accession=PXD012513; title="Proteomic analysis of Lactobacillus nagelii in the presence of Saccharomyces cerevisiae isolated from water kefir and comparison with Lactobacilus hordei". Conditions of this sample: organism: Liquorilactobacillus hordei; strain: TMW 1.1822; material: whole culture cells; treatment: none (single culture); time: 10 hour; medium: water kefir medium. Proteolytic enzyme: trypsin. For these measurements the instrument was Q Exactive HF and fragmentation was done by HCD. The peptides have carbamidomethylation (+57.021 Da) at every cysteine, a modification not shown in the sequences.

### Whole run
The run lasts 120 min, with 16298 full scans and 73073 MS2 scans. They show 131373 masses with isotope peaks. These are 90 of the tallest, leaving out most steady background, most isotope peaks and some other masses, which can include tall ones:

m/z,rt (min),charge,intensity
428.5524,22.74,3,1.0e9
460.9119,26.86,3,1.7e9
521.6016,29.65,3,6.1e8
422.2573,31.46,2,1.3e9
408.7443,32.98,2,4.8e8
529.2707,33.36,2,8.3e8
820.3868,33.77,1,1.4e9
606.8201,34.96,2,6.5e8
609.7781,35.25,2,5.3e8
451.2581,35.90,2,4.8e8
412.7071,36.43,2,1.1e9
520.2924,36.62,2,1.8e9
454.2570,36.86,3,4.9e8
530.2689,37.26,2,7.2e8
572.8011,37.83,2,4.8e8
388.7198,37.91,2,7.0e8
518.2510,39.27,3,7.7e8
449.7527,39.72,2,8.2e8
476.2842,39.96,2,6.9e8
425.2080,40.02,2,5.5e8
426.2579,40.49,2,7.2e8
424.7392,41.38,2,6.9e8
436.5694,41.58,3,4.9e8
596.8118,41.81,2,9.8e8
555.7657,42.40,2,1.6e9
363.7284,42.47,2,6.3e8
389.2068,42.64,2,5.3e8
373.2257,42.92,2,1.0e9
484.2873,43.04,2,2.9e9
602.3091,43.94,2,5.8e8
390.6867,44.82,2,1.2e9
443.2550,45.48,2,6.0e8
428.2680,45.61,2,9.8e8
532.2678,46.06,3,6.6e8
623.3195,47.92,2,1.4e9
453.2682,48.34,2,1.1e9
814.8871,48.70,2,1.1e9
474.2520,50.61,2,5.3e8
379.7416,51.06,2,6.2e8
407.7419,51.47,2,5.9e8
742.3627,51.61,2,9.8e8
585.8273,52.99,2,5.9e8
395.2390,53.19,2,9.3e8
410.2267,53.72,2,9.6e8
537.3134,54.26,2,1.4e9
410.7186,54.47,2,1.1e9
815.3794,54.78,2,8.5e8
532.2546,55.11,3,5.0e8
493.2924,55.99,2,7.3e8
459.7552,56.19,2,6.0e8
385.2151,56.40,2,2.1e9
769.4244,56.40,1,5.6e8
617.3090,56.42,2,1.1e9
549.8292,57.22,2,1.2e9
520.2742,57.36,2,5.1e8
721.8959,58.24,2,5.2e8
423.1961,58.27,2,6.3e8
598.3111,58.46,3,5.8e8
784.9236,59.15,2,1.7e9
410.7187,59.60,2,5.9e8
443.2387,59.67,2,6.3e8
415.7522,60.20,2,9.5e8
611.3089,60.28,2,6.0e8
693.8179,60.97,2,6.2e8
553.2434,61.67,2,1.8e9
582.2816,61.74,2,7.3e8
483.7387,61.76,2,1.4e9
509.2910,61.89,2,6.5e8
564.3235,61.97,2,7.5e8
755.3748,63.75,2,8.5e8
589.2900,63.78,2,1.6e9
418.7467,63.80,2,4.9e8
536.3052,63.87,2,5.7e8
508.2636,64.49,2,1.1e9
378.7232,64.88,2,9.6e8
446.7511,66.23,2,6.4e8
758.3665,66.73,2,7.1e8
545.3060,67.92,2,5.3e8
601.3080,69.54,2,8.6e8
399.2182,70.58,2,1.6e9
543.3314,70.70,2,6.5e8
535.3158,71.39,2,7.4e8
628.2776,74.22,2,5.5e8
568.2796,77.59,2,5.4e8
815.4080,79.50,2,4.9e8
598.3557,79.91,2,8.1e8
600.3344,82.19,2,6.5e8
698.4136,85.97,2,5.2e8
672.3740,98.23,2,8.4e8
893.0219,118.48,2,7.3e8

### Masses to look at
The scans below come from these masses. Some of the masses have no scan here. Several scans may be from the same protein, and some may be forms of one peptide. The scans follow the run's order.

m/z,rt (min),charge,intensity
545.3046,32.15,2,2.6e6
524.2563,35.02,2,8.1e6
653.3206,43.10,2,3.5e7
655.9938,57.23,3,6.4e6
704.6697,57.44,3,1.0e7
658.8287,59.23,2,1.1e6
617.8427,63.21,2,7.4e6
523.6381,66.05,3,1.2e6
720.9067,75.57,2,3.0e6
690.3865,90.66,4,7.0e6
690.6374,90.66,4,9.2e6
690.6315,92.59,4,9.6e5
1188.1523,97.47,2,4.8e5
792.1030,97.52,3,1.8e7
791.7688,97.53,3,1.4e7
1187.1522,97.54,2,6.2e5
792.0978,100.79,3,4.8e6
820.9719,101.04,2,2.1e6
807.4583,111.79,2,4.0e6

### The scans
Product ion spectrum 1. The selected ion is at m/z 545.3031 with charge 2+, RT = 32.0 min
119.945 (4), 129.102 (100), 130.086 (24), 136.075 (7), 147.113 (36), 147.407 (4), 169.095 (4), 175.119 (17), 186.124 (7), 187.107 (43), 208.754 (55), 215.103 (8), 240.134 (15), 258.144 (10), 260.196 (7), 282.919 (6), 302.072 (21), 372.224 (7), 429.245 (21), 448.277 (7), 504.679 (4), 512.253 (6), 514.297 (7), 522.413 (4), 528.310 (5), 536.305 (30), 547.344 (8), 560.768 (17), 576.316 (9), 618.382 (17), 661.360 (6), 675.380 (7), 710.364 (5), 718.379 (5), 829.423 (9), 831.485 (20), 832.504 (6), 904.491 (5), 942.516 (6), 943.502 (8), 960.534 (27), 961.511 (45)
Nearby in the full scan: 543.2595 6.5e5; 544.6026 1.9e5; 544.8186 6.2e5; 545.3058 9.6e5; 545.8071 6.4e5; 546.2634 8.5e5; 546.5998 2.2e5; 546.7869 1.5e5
Proposed peptide: KGASAVFGPQK (prob. 90%)
Ions assigned:
y1-H2O 129.102
y1-NH3 130.086
y1 147.113
b2-NH3 169.095
b2 186.124
b3-NH3 240.134
y2-NH3 258.144
y3 372.224
y4 429.245
b6 514.297
precursor-H2O^2 536.305
y5 576.316
b7 661.360
y6 675.380
b8 718.379
y9 904.491
b10 943.502
y10 961.511

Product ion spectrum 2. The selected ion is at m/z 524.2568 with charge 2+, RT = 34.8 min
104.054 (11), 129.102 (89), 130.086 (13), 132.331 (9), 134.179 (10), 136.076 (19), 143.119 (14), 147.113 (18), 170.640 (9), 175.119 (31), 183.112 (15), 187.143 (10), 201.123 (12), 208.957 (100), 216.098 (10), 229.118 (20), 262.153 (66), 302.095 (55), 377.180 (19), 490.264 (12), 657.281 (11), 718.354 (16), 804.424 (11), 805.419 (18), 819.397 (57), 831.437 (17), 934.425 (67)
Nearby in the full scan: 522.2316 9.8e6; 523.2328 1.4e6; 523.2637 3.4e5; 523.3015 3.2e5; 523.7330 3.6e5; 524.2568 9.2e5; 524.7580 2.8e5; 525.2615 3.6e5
Proposed peptide: IDTNNLDSR (prob. 99%)
Ions assigned:
y1 175.119
a2 201.123
TN internal 216.098
b2 229.118
y2 262.153
y3 377.180
y4 490.264
y6 718.354
y7 819.397
y8 934.425

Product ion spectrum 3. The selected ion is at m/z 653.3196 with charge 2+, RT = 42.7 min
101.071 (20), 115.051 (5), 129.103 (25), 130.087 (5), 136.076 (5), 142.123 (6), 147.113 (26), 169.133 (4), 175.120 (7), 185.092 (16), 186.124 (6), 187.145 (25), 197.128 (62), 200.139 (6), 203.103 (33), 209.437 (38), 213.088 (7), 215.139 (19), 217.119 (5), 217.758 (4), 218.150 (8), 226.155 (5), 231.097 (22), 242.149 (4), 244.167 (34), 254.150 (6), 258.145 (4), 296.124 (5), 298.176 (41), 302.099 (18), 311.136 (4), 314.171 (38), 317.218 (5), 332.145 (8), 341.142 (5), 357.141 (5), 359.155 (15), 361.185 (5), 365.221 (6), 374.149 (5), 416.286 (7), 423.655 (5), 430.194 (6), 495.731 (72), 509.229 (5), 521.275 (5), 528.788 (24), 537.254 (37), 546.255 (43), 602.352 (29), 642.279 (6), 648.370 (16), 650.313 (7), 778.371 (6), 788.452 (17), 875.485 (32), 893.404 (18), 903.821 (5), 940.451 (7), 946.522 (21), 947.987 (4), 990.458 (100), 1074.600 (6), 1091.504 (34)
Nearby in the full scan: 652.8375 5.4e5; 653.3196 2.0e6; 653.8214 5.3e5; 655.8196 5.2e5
Proposed peptide: LTTPDQECTIK (prob. 99%)
Ions assigned:
Imm-Q 101.071
y1-H2O 129.103
y1-NH3 130.087
y1 147.113
PD-CO internal 185.092
a2 187.145
b2-H2O 197.128
TT internal 203.103
PD internal 213.088
b2 215.139
b3-H2O 298.176
y8^2 495.731
y4 521.275
y9-H2O^2 537.254
y9^2 546.255
y5 650.313
y6 778.371
y7 893.404
y8 990.458
y9 1091.504
Likely co-fragmented peptide: TEQASSVGEVVAK, 2+, precursor 652.83. Ions: y2 218.150, b2 231.097, y3 317.218, b3 359.155, y4 416.286, b4 430.194, y6 602.352, y8 788.452, y9 875.485, y10 946.522

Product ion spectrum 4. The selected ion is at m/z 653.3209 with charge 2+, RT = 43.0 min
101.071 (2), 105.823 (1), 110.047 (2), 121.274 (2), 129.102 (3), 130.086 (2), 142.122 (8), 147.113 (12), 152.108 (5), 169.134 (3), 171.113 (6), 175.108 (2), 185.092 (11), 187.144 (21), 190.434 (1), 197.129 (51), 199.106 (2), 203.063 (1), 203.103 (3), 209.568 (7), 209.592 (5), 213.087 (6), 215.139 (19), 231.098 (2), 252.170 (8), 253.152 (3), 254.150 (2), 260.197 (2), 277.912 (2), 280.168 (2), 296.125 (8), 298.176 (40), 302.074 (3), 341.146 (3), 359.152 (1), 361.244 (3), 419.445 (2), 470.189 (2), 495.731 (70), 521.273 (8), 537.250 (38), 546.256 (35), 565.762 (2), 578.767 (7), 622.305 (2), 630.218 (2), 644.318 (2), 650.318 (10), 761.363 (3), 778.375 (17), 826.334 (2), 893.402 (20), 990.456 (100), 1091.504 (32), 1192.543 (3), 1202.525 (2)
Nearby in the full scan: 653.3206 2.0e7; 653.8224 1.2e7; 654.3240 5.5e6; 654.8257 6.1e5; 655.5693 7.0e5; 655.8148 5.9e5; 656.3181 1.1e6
The same precursor as scan 3 and at about the same time. Recurring here: that scan's y4, y5, y6, y7, y8, y8^2, y9 and y9^2.
Proposed peptide: LTTPDQECTIK (prob. 99%)
Ions assigned:
Imm-Q 101.071
y1-H2O 129.102
y1-NH3 130.086
y1 147.113
TP-CO internal 171.113
TT-CO internal 175.108
PD-CO internal 185.092
a2 187.144
b2-H2O 197.129
TP internal 199.106
TT internal 203.103
PD internal 213.087
b2 215.139
y2 260.197
b3-H2O 298.176
PDQ internal 341.146
y3 361.244
PDQE internal 470.189
y8^2 495.731
y4 521.273
y9-H2O^2 537.250
y9^2 546.256
PDQEC internal 630.218
precursor-H2O^2 644.318
y5 650.318
y6 778.375
y7 893.402
y8 990.456
y9 1091.504
y10 1192.543

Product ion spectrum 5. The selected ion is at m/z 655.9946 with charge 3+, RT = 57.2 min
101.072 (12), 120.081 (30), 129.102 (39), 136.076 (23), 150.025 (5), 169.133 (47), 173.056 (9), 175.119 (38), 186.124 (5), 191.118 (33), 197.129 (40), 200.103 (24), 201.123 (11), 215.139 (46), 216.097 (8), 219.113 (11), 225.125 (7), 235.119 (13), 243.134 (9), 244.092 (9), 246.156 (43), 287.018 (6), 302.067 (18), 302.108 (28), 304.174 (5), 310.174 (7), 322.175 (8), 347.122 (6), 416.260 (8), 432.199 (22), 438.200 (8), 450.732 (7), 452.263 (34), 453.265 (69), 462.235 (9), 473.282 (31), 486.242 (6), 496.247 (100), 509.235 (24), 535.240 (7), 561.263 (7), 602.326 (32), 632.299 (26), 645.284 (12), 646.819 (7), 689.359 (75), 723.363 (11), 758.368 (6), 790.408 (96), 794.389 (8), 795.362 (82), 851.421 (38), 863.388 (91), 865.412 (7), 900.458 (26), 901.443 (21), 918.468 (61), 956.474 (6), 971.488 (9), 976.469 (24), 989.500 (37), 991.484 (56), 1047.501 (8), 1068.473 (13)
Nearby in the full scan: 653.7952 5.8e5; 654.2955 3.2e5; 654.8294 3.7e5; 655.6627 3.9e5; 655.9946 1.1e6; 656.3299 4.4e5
Proposed peptide: AFKDSQADIAQTSENIAR with an M+1 precursor (prob. 99%)
Ions assigned:
Imm-Q 101.072
Imm-F 120.081
y1 175.119
a2 191.118
QA internal 200.103
SQ internal 216.097
b2 219.113
EN internal 244.092
y2 246.156
b8^2 432.199
y8-H2O^2 450.732
b4 462.235
y4 473.282
y5 602.326
y6 689.359
y7 790.408
b15-NH3^2 795.362
b8 863.388
y8-H2O 900.458
y8-NH3 901.443
y8 918.468
y9-H2O 971.488
b9 976.469
y9 989.500

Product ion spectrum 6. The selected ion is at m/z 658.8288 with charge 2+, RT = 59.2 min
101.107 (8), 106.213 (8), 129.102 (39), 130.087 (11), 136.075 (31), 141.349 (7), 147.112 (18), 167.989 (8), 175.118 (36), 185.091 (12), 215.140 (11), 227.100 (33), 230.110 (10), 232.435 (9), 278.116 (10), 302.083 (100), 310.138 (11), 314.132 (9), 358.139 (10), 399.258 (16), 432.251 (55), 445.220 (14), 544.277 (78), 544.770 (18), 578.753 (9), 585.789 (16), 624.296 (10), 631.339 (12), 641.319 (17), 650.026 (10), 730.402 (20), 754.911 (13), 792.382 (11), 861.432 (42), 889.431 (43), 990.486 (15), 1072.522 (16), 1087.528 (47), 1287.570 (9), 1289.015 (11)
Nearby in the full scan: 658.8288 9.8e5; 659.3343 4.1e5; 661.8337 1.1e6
Proposed peptide: GATPEMVQQLDK (prob. 90%)
Ions assigned:
Imm-K 101.107
y1-H2O 129.102
y1-NH3 130.087
y1 147.112
b3 230.110
PEM internal 358.139
y9^2 544.277
y10-H2O^2 585.789
y5 631.339
y6 730.402
y7 861.432
y8 990.486
y9 1087.528

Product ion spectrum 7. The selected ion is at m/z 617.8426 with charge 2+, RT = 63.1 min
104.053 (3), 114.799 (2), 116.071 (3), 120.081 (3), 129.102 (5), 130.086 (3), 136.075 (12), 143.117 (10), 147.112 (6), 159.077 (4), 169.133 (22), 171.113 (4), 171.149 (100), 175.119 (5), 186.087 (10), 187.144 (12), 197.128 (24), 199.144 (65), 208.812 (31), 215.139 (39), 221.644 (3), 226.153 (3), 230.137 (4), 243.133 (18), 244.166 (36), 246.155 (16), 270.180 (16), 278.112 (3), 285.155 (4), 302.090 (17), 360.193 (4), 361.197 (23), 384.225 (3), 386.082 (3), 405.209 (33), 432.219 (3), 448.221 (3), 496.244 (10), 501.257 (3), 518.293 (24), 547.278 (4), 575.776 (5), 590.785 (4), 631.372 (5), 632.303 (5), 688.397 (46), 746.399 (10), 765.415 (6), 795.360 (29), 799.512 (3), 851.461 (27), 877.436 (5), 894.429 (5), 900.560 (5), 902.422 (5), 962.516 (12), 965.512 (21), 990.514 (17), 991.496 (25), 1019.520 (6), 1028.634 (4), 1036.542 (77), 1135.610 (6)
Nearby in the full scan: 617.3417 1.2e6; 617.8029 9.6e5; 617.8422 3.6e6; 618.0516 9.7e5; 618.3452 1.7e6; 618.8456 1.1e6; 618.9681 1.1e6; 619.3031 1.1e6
Proposed peptide: VVANYGLLGNSK (prob. 99%)
Ions assigned:
y1-H2O 129.102
y1-NH3 130.086
Imm-Y 136.075
VA-CO internal 143.117
y1 147.112
VA internal 171.113
a2 171.149
AN internal 186.087
b2 199.144
b3 270.180
NY internal 278.112
VAN internal 285.155
b4 384.225
y4 405.209
VANY internal 448.221
y5 518.293
y6 631.372
y7 688.397
y8 851.461
y9 965.512
y10-NH3 1019.520
y10 1036.542
y11 1135.610
Likely co-fragmented peptide: EIPVYAEADAR, 2+, precursor 617.31. Ions: y1 175.119, b2 243.133, y2 246.155, y4 432.219, y6 632.303, y7 795.360, y8 894.429

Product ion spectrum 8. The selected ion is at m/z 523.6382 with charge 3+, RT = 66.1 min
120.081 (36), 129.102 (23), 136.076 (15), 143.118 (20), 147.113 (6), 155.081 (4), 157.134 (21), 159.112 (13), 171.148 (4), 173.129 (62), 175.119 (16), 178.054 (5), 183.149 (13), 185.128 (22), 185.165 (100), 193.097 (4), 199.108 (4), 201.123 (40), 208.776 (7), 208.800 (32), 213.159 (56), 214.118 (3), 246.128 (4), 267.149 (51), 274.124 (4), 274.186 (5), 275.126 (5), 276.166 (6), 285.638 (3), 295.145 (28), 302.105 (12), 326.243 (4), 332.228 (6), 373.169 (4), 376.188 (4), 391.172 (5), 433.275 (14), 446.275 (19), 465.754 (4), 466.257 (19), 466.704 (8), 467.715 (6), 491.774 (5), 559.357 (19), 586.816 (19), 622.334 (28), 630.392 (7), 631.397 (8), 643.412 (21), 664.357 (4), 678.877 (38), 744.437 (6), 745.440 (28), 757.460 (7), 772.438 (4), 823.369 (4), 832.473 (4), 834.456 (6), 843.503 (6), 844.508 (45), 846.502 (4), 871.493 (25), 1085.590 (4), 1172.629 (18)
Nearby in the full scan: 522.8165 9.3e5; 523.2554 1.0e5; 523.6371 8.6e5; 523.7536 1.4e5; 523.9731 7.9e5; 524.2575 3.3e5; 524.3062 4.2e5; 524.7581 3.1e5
Proposed peptide: IVIASDVNNPLTGKK (prob. 99%)
Ions assigned:
y1-H2O 129.102
y1 147.113
a2 185.165
b2 213.159
b3 326.243
y3 332.228
ASDV internal 373.169
y4 433.275
y11^2 586.816
y12^2 622.334
y6 643.412
y13^2 678.877
y7 757.460
y8 871.493
y10 1085.590
y11 1172.629

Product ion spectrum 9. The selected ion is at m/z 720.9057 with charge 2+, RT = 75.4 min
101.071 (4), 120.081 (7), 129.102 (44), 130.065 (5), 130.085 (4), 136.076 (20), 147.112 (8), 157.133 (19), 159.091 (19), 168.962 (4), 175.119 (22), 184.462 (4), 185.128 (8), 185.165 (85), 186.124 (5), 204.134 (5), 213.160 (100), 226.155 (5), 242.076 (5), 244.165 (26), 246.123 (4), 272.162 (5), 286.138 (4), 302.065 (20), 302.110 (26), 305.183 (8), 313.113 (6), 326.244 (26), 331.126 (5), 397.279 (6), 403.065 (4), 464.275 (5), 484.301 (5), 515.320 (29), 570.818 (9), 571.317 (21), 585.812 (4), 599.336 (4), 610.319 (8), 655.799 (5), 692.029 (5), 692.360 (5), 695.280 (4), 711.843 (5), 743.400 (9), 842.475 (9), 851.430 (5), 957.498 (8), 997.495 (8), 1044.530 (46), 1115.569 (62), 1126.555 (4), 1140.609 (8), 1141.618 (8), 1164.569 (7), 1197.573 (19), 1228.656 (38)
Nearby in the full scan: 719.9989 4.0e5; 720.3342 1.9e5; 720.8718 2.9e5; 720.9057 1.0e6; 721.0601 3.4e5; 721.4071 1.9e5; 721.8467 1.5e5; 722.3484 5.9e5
Relative to scan 8, this peptide measures about 128.10 Da lighter. Shared peaks include scan 8's b2, b3 and y1. Shifted by that mass: that scan's y3 to 204.134 (y2 here), y4 to 305.183 (y3 here), y6 to 515.320 (y5 here), y8 to 743.400 (y7 here), y10 to 957.498 (y9 here).
Proposed peptide: IVIASDVNNPLTGK (prob. 99%)
Ions assigned:
y1-H2O 129.102
y1-NH3 130.085
y1 147.112
IA-CO internal 157.133
IA internal 185.128
a2 185.165
y2-H2O 186.124
y2 204.134
b2 213.160
IAS internal 272.162
y3 305.183
b3 326.244
b4 397.279
y5 515.320
b6 599.336
y7 743.400
y8 842.475
y9 957.498
y10 1044.530
y11 1115.569
y12 1228.656

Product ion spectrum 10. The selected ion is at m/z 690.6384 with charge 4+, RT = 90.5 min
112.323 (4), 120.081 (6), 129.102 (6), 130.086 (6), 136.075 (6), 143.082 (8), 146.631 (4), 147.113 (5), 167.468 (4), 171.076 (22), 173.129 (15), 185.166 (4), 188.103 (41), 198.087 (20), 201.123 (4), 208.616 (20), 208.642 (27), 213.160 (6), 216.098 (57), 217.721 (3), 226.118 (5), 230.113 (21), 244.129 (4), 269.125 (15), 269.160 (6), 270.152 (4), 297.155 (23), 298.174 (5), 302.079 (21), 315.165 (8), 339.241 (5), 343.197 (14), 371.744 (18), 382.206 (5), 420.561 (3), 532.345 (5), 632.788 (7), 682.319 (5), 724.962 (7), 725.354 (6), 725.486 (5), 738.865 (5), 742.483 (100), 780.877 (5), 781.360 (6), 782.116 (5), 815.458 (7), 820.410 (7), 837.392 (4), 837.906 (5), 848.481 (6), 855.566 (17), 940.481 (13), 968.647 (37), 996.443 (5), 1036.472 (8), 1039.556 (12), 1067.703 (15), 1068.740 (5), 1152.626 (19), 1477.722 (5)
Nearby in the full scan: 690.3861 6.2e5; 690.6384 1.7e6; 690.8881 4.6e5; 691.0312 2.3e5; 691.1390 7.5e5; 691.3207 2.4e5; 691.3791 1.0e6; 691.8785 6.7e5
Proposed peptide: NTVTNNGEFHPVPGNIVLIPLKGTVK with an M+1 precursor (prob. 80%); else NTVTNN[+0.9840]GEFHPVPGNIVLIPLKGTVK (prob. 5%)
The extra dalton could be deamidation or an isotope peak.
Ions assigned under the best match:
Imm-F 120.081
y1-H2O 129.102
y1-NH3 130.086
y1 147.113
TV-CO internal 173.129
IV-CO internal 185.166
a2 188.103
b2-H2O 198.087
TV internal 201.123
IV internal 213.160
b2 216.098
PGN internal 269.125
b3-H2O 297.155
b3 315.165
PLK internal 339.241
y7^2 371.744
PGNI internal 382.206
y5 532.345
y14^2 724.962
y7 742.483
b15-NH3^2 781.360
y23^3 815.458
y24^3 848.481
y8 855.566
y9 968.647

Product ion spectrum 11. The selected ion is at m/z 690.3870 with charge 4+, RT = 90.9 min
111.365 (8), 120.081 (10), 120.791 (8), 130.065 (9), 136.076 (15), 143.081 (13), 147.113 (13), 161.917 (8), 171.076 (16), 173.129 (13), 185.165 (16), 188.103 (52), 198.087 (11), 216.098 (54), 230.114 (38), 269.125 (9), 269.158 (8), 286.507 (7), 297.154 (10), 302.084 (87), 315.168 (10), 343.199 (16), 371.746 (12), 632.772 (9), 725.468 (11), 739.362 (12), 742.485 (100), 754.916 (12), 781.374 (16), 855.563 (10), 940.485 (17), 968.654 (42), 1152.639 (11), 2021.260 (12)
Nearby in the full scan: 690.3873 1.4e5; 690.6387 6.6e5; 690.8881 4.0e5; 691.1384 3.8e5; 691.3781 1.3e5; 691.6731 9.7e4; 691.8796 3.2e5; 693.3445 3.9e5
Proposed peptide: NTVTNNGEFHPVPGNIVLIPLKGTVK (prob. 60%)
Ions assigned:
Imm-F 120.081
y1 147.113
a2 188.103
b2-H2O 198.087
b2 216.098
PGN internal 269.125
b3-H2O 297.154
b3 315.168
y7^2 371.746
y7 742.485
y8 855.563
y9 968.654

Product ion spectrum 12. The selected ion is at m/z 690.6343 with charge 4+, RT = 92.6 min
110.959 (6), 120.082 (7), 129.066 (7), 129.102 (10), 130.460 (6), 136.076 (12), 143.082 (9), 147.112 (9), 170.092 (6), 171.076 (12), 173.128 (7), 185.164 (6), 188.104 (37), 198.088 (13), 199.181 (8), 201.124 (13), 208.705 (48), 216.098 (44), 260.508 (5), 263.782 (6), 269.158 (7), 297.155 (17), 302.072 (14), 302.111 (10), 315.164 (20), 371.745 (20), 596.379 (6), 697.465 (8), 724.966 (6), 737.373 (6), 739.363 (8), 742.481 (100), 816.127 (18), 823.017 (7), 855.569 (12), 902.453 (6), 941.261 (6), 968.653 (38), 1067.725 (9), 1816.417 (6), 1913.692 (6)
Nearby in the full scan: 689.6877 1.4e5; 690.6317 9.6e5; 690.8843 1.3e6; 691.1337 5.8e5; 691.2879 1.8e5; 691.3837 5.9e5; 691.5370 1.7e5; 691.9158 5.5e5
Proposed peptide: NTVTNN[+0.9840]GEFHPVPGNIVLIPLKGTVK (prob. 60%); else NTVTNNGEFHPVPGNIVLIPLKGTVK with an M+1 precursor (prob. 15%); else NTVTN[+0.9840]NGEFHPVPGNIVLIPLKGTVK (prob. 10%)
The extra dalton could be deamidation or an isotope peak.
Ions assigned under the best match:
Imm-F 120.082
y1-H2O 129.102
y1 147.112
TV-CO internal 173.128
a2 188.104
b2-H2O 198.088
TV internal 201.124
b2 216.098
b3-H2O 297.155
b3 315.164
y7^2 371.745
PLKGTV internal 596.379
y14^2 724.966
y7 742.481
y16^2 823.017
y8 855.569
y9 968.653
y10 1067.725

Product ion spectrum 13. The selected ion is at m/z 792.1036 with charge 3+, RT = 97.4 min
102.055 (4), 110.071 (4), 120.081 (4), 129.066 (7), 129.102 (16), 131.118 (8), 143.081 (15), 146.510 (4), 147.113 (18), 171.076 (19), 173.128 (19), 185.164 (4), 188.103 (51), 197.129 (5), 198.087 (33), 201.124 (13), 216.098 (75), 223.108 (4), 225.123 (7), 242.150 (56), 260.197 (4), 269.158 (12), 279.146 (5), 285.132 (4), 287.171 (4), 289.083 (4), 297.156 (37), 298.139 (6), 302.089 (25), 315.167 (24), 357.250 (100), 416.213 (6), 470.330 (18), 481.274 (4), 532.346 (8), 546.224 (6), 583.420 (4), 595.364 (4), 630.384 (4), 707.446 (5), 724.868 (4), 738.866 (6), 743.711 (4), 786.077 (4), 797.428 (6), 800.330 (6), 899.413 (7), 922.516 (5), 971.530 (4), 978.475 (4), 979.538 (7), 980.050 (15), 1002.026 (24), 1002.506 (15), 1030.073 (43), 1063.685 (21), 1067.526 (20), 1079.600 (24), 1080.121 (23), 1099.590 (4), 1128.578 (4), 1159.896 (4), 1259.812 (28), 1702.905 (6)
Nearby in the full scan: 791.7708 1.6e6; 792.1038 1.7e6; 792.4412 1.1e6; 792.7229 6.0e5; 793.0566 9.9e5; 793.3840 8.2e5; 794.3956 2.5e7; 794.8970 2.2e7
Proposed peptide: NTVTNNGEFHPVPGNIVLIPLK with an M+1 precursor (prob. 99%)
Ions assigned:
Imm-E 102.055
Imm-H 110.071
Imm-F 120.081
y1-H2O 129.102
y1 147.113
TV-CO internal 173.128
a2 188.103
PV internal 197.129
b2-H2O 198.087
TV internal 201.124
b2 216.098
y2 260.197
FH internal 285.132
a3 287.171
b3-H2O 297.156
b3-NH3 298.139
b3 315.167
y3 357.250
b4 416.213
y4 470.330
PGNIV internal 481.274
y10^2 532.346
y5 583.420
y17^2 922.516
y18^2 979.538
y19^2 1030.073
y10 1063.685
y20^2 1079.600
y12 1259.812

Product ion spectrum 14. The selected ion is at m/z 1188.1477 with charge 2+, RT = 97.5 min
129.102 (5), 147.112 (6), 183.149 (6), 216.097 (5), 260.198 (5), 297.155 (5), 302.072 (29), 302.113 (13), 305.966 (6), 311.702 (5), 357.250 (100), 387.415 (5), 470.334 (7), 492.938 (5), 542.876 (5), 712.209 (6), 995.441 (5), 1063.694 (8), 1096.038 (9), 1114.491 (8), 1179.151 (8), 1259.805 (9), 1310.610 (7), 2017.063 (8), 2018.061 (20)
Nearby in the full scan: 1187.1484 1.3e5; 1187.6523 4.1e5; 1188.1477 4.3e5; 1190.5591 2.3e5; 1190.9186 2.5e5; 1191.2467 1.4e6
Proposed peptide: NTVTNNGEFHPVPGNIVLIPLK with an M+2 precursor (prob. 90%)
Ions assigned:
y1-H2O 129.102
y1 147.112
b2 216.097
y2 260.198
b3-H2O 297.155
y3 357.250
y4 470.334
y10 1063.694
b10 1114.491
y12 1259.805
b12 1310.610
b19 2017.063
b19 isotope 2018.061

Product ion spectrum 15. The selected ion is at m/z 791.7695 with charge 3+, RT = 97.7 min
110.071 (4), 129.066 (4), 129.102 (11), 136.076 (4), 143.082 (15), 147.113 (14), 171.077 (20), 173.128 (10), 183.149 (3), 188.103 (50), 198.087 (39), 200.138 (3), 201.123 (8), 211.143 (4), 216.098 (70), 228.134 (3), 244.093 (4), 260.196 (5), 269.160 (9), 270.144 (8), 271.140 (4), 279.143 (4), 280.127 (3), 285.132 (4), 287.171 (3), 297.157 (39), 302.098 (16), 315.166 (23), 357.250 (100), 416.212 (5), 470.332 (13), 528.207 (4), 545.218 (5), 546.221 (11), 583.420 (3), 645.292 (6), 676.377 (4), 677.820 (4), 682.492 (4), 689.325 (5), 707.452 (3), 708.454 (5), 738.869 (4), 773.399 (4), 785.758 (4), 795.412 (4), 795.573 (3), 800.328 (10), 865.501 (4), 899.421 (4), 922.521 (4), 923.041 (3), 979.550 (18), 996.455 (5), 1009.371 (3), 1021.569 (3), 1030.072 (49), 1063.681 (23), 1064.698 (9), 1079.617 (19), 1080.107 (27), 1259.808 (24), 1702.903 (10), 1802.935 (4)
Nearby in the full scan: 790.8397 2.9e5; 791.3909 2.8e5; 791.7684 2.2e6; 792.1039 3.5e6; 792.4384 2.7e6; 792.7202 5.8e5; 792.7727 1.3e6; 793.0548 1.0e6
Proposed peptide: NTVTNNGEFHPVPGNIVLIPLK (prob. 99%)
Ions assigned:
Imm-H 110.071
y1-H2O 129.102
y1 147.113
TV-CO internal 173.128
IP-CO internal 183.149
a2 188.103
b2-H2O 198.087
NI-CO internal 200.138
TV internal 201.123
IP internal 211.143
b2 216.098
NI internal 228.134
y2 260.196
a3 287.171
b3-H2O 297.157
b3 315.166
y3 357.250
b4 416.212
y4 470.332
y5 583.420
y6 682.492
precursor-H2O^3 785.758
y7 795.573
y16^2 865.501
y17^2 922.521
y18^2 979.550
y19-NH3^2 1021.569
y19^2 1030.072
y10 1063.681
y20^2 1079.617
y12 1259.808

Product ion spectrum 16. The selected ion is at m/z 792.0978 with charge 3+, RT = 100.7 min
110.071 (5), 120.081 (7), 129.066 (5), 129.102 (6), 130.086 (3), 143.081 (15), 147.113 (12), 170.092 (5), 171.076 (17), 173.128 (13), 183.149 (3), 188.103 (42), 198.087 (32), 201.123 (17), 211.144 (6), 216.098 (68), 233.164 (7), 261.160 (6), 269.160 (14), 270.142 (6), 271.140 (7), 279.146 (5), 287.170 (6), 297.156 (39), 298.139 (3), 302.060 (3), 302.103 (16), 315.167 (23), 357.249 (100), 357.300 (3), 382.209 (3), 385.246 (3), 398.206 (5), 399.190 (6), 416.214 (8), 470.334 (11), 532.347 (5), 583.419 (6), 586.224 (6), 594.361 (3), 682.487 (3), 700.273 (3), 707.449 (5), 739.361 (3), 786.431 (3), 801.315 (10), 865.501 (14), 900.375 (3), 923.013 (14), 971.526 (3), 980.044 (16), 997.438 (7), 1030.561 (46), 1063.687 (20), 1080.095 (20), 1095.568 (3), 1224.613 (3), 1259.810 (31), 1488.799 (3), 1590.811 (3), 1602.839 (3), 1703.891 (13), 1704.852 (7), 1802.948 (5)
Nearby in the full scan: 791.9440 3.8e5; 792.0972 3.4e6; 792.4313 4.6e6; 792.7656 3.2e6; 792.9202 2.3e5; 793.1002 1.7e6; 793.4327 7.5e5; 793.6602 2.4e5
Relative to scan 15, this peptide measures about 0.98 Da heavier. Recurring here: that scan's y1, y3, y4, y5, y6, y10, y12 and y16^2. Shifted by that mass, divided by the ion's charge: that scan's y17^2 to 923.013, y18^2 to 980.044, y19^2 to 1030.561, y20^2 to 1080.095.
Proposed peptide: NTVTNN[+0.9840]GEFHPVPGNIVLIPLK (prob. 98%)
Ions assigned:
Imm-H 110.071
Imm-F 120.081
y1-H2O 129.102
y1-NH3 130.086
y1 147.113
TV-CO internal 173.128
IP-CO internal 183.149
a2 188.103
b2-H2O 198.087
TV internal 201.123
IP internal 211.144
b2 216.098
a3 287.170
b3-H2O 297.156
b3-NH3 298.139
b3 315.167
y3 357.249
PGNI internal 382.209
b4-H2O 398.206
b4-NH3 399.190
b4 416.214
y4 470.334
y10^2 532.347
y5 583.419
PGNIVL internal 594.361
y6 682.487
y16^2 865.501
y17^2 923.013
y18-NH3^2 971.526
y18^2 980.044
y19^2 1030.561
y10 1063.687
y20^2 1080.095
y12 1259.810

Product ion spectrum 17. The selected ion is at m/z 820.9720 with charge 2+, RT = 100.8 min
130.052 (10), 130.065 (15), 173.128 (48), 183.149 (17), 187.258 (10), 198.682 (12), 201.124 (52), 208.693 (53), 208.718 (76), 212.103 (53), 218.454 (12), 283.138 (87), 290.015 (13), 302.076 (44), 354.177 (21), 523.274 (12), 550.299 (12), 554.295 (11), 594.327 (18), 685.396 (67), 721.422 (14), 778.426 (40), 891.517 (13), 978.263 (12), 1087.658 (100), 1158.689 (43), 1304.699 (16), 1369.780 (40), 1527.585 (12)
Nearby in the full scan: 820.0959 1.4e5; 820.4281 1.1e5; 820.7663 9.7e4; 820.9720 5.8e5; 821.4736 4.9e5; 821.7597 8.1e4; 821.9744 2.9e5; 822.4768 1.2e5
Proposed peptide: SIAPNAPVIALAGYVGK (prob. 90%)
Ions assigned:
a2 173.128
b2 201.124
PN internal 212.103
APN internal 283.138
APNA internal 354.177
b6 554.295
y6 594.327
y14^2 685.396
y11 1087.658
y12 1158.689
y14 1369.780

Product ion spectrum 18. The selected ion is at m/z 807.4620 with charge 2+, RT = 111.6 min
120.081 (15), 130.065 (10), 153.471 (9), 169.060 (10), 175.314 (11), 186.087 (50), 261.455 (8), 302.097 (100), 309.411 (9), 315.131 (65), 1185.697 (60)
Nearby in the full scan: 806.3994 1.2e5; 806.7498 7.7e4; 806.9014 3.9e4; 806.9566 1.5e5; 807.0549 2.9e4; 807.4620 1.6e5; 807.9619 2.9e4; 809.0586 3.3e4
Proposed peptide: GQELPFGGAALLQLAK with an M+1 precursor (prob. 60%)
Ions assigned:
Imm-F 120.081
b2-NH3 169.060
b2 186.087
b3 315.131
y12 1185.697

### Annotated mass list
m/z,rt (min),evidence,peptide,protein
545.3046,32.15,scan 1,KGASAVFGPQK,Glycerate 2-kinase (A0A3S6QQH6)
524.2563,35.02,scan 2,IDTNNLDSR,Glycerate 2-kinase (A0A3S6QQH6)
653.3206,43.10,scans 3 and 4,LTTPDQECTIK,Lysophospholipase (A0A3Q8CB04)
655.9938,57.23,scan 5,AFKDSQADIAQTSENIAR with an M+1 precursor,Glycerate 2-kinase (A0A3S6QQH6)
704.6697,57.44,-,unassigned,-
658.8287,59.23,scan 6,GATPEMVQQLDK,Glycerate 2-kinase (A0A3S6QQH6)
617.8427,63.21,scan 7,VVANYGLLGNSK,Glycerate 2-kinase (A0A3S6QQH6)
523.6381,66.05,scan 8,IVIASDVNNPLTGKK,Glycerate 2-kinase (A0A3S6QQH6)
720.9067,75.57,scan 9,IVIASDVNNPLTGK,Glycerate 2-kinase (A0A3S6QQH6)
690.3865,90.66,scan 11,NTVTNNGEFHPVPGNIVLIPLKGTVK (uncertain),"Lysophospholipase (A0A3Q8CB04), if the peptide is right"
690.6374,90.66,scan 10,NTVTNNGEFHPVPGNIVLIPLKGTVK with an M+1 precursor (uncertain),Lysophospholipase (A0A3Q8CB04)
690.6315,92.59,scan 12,NTVTNN[+0.9840]GEFHPVPGNIVLIPLKGTVK (uncertain),Lysophospholipase (A0A3Q8CB04)
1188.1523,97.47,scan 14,NTVTNNGEFHPVPGNIVLIPLK with an M+2 precursor,Lysophospholipase (A0A3Q8CB04)
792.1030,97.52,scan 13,NTVTNNGEFHPVPGNIVLIPLK with an M+1 precursor,Lysophospholipase (A0A3Q8CB04)
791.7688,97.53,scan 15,NTVTNNGEFHPVPGNIVLIPLK,Lysophospholipase (A0A3Q8CB04)
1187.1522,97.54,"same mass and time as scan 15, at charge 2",NTVTNNGEFHPVPGNIVLIPLK,Lysophospholipase (A0A3Q8CB04)
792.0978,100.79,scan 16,NTVTNN[+0.9840]GEFHPVPGNIVLIPLK,Lysophospholipase (A0A3Q8CB04)
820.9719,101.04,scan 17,SIAPNAPVIALAGYVGK,Glycerate 2-kinase (A0A3S6QQH6)
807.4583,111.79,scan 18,GQELPFGGAALLQLAK with an M+1 precursor (uncertain),"Glycerate 2-kinase (A0A3S6QQH6), if the peptide is right"

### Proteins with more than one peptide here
- Scans 1, 2, 5, 6, 7, 8, 9 and 17: 8 peptides of Glycerate 2-kinase (BSQ49_08895, A0A3S6QQH6, Liquorilactobacillus hordei). These scans cover residues 73-84, 174-182, 188-224, 314-330 and 357-374 of its 381 residues. Scan 18 may belong here too.
- Scans 3, 4, 10, 12, 13, 14, 15 and 16: 3 peptides of Lysophospholipase (BSQ49_12005, A0A3Q8CB04, Liquorilactobacillus hordei). These scans cover residues 32-68 of its 98 residues. Scan 11 may belong here too.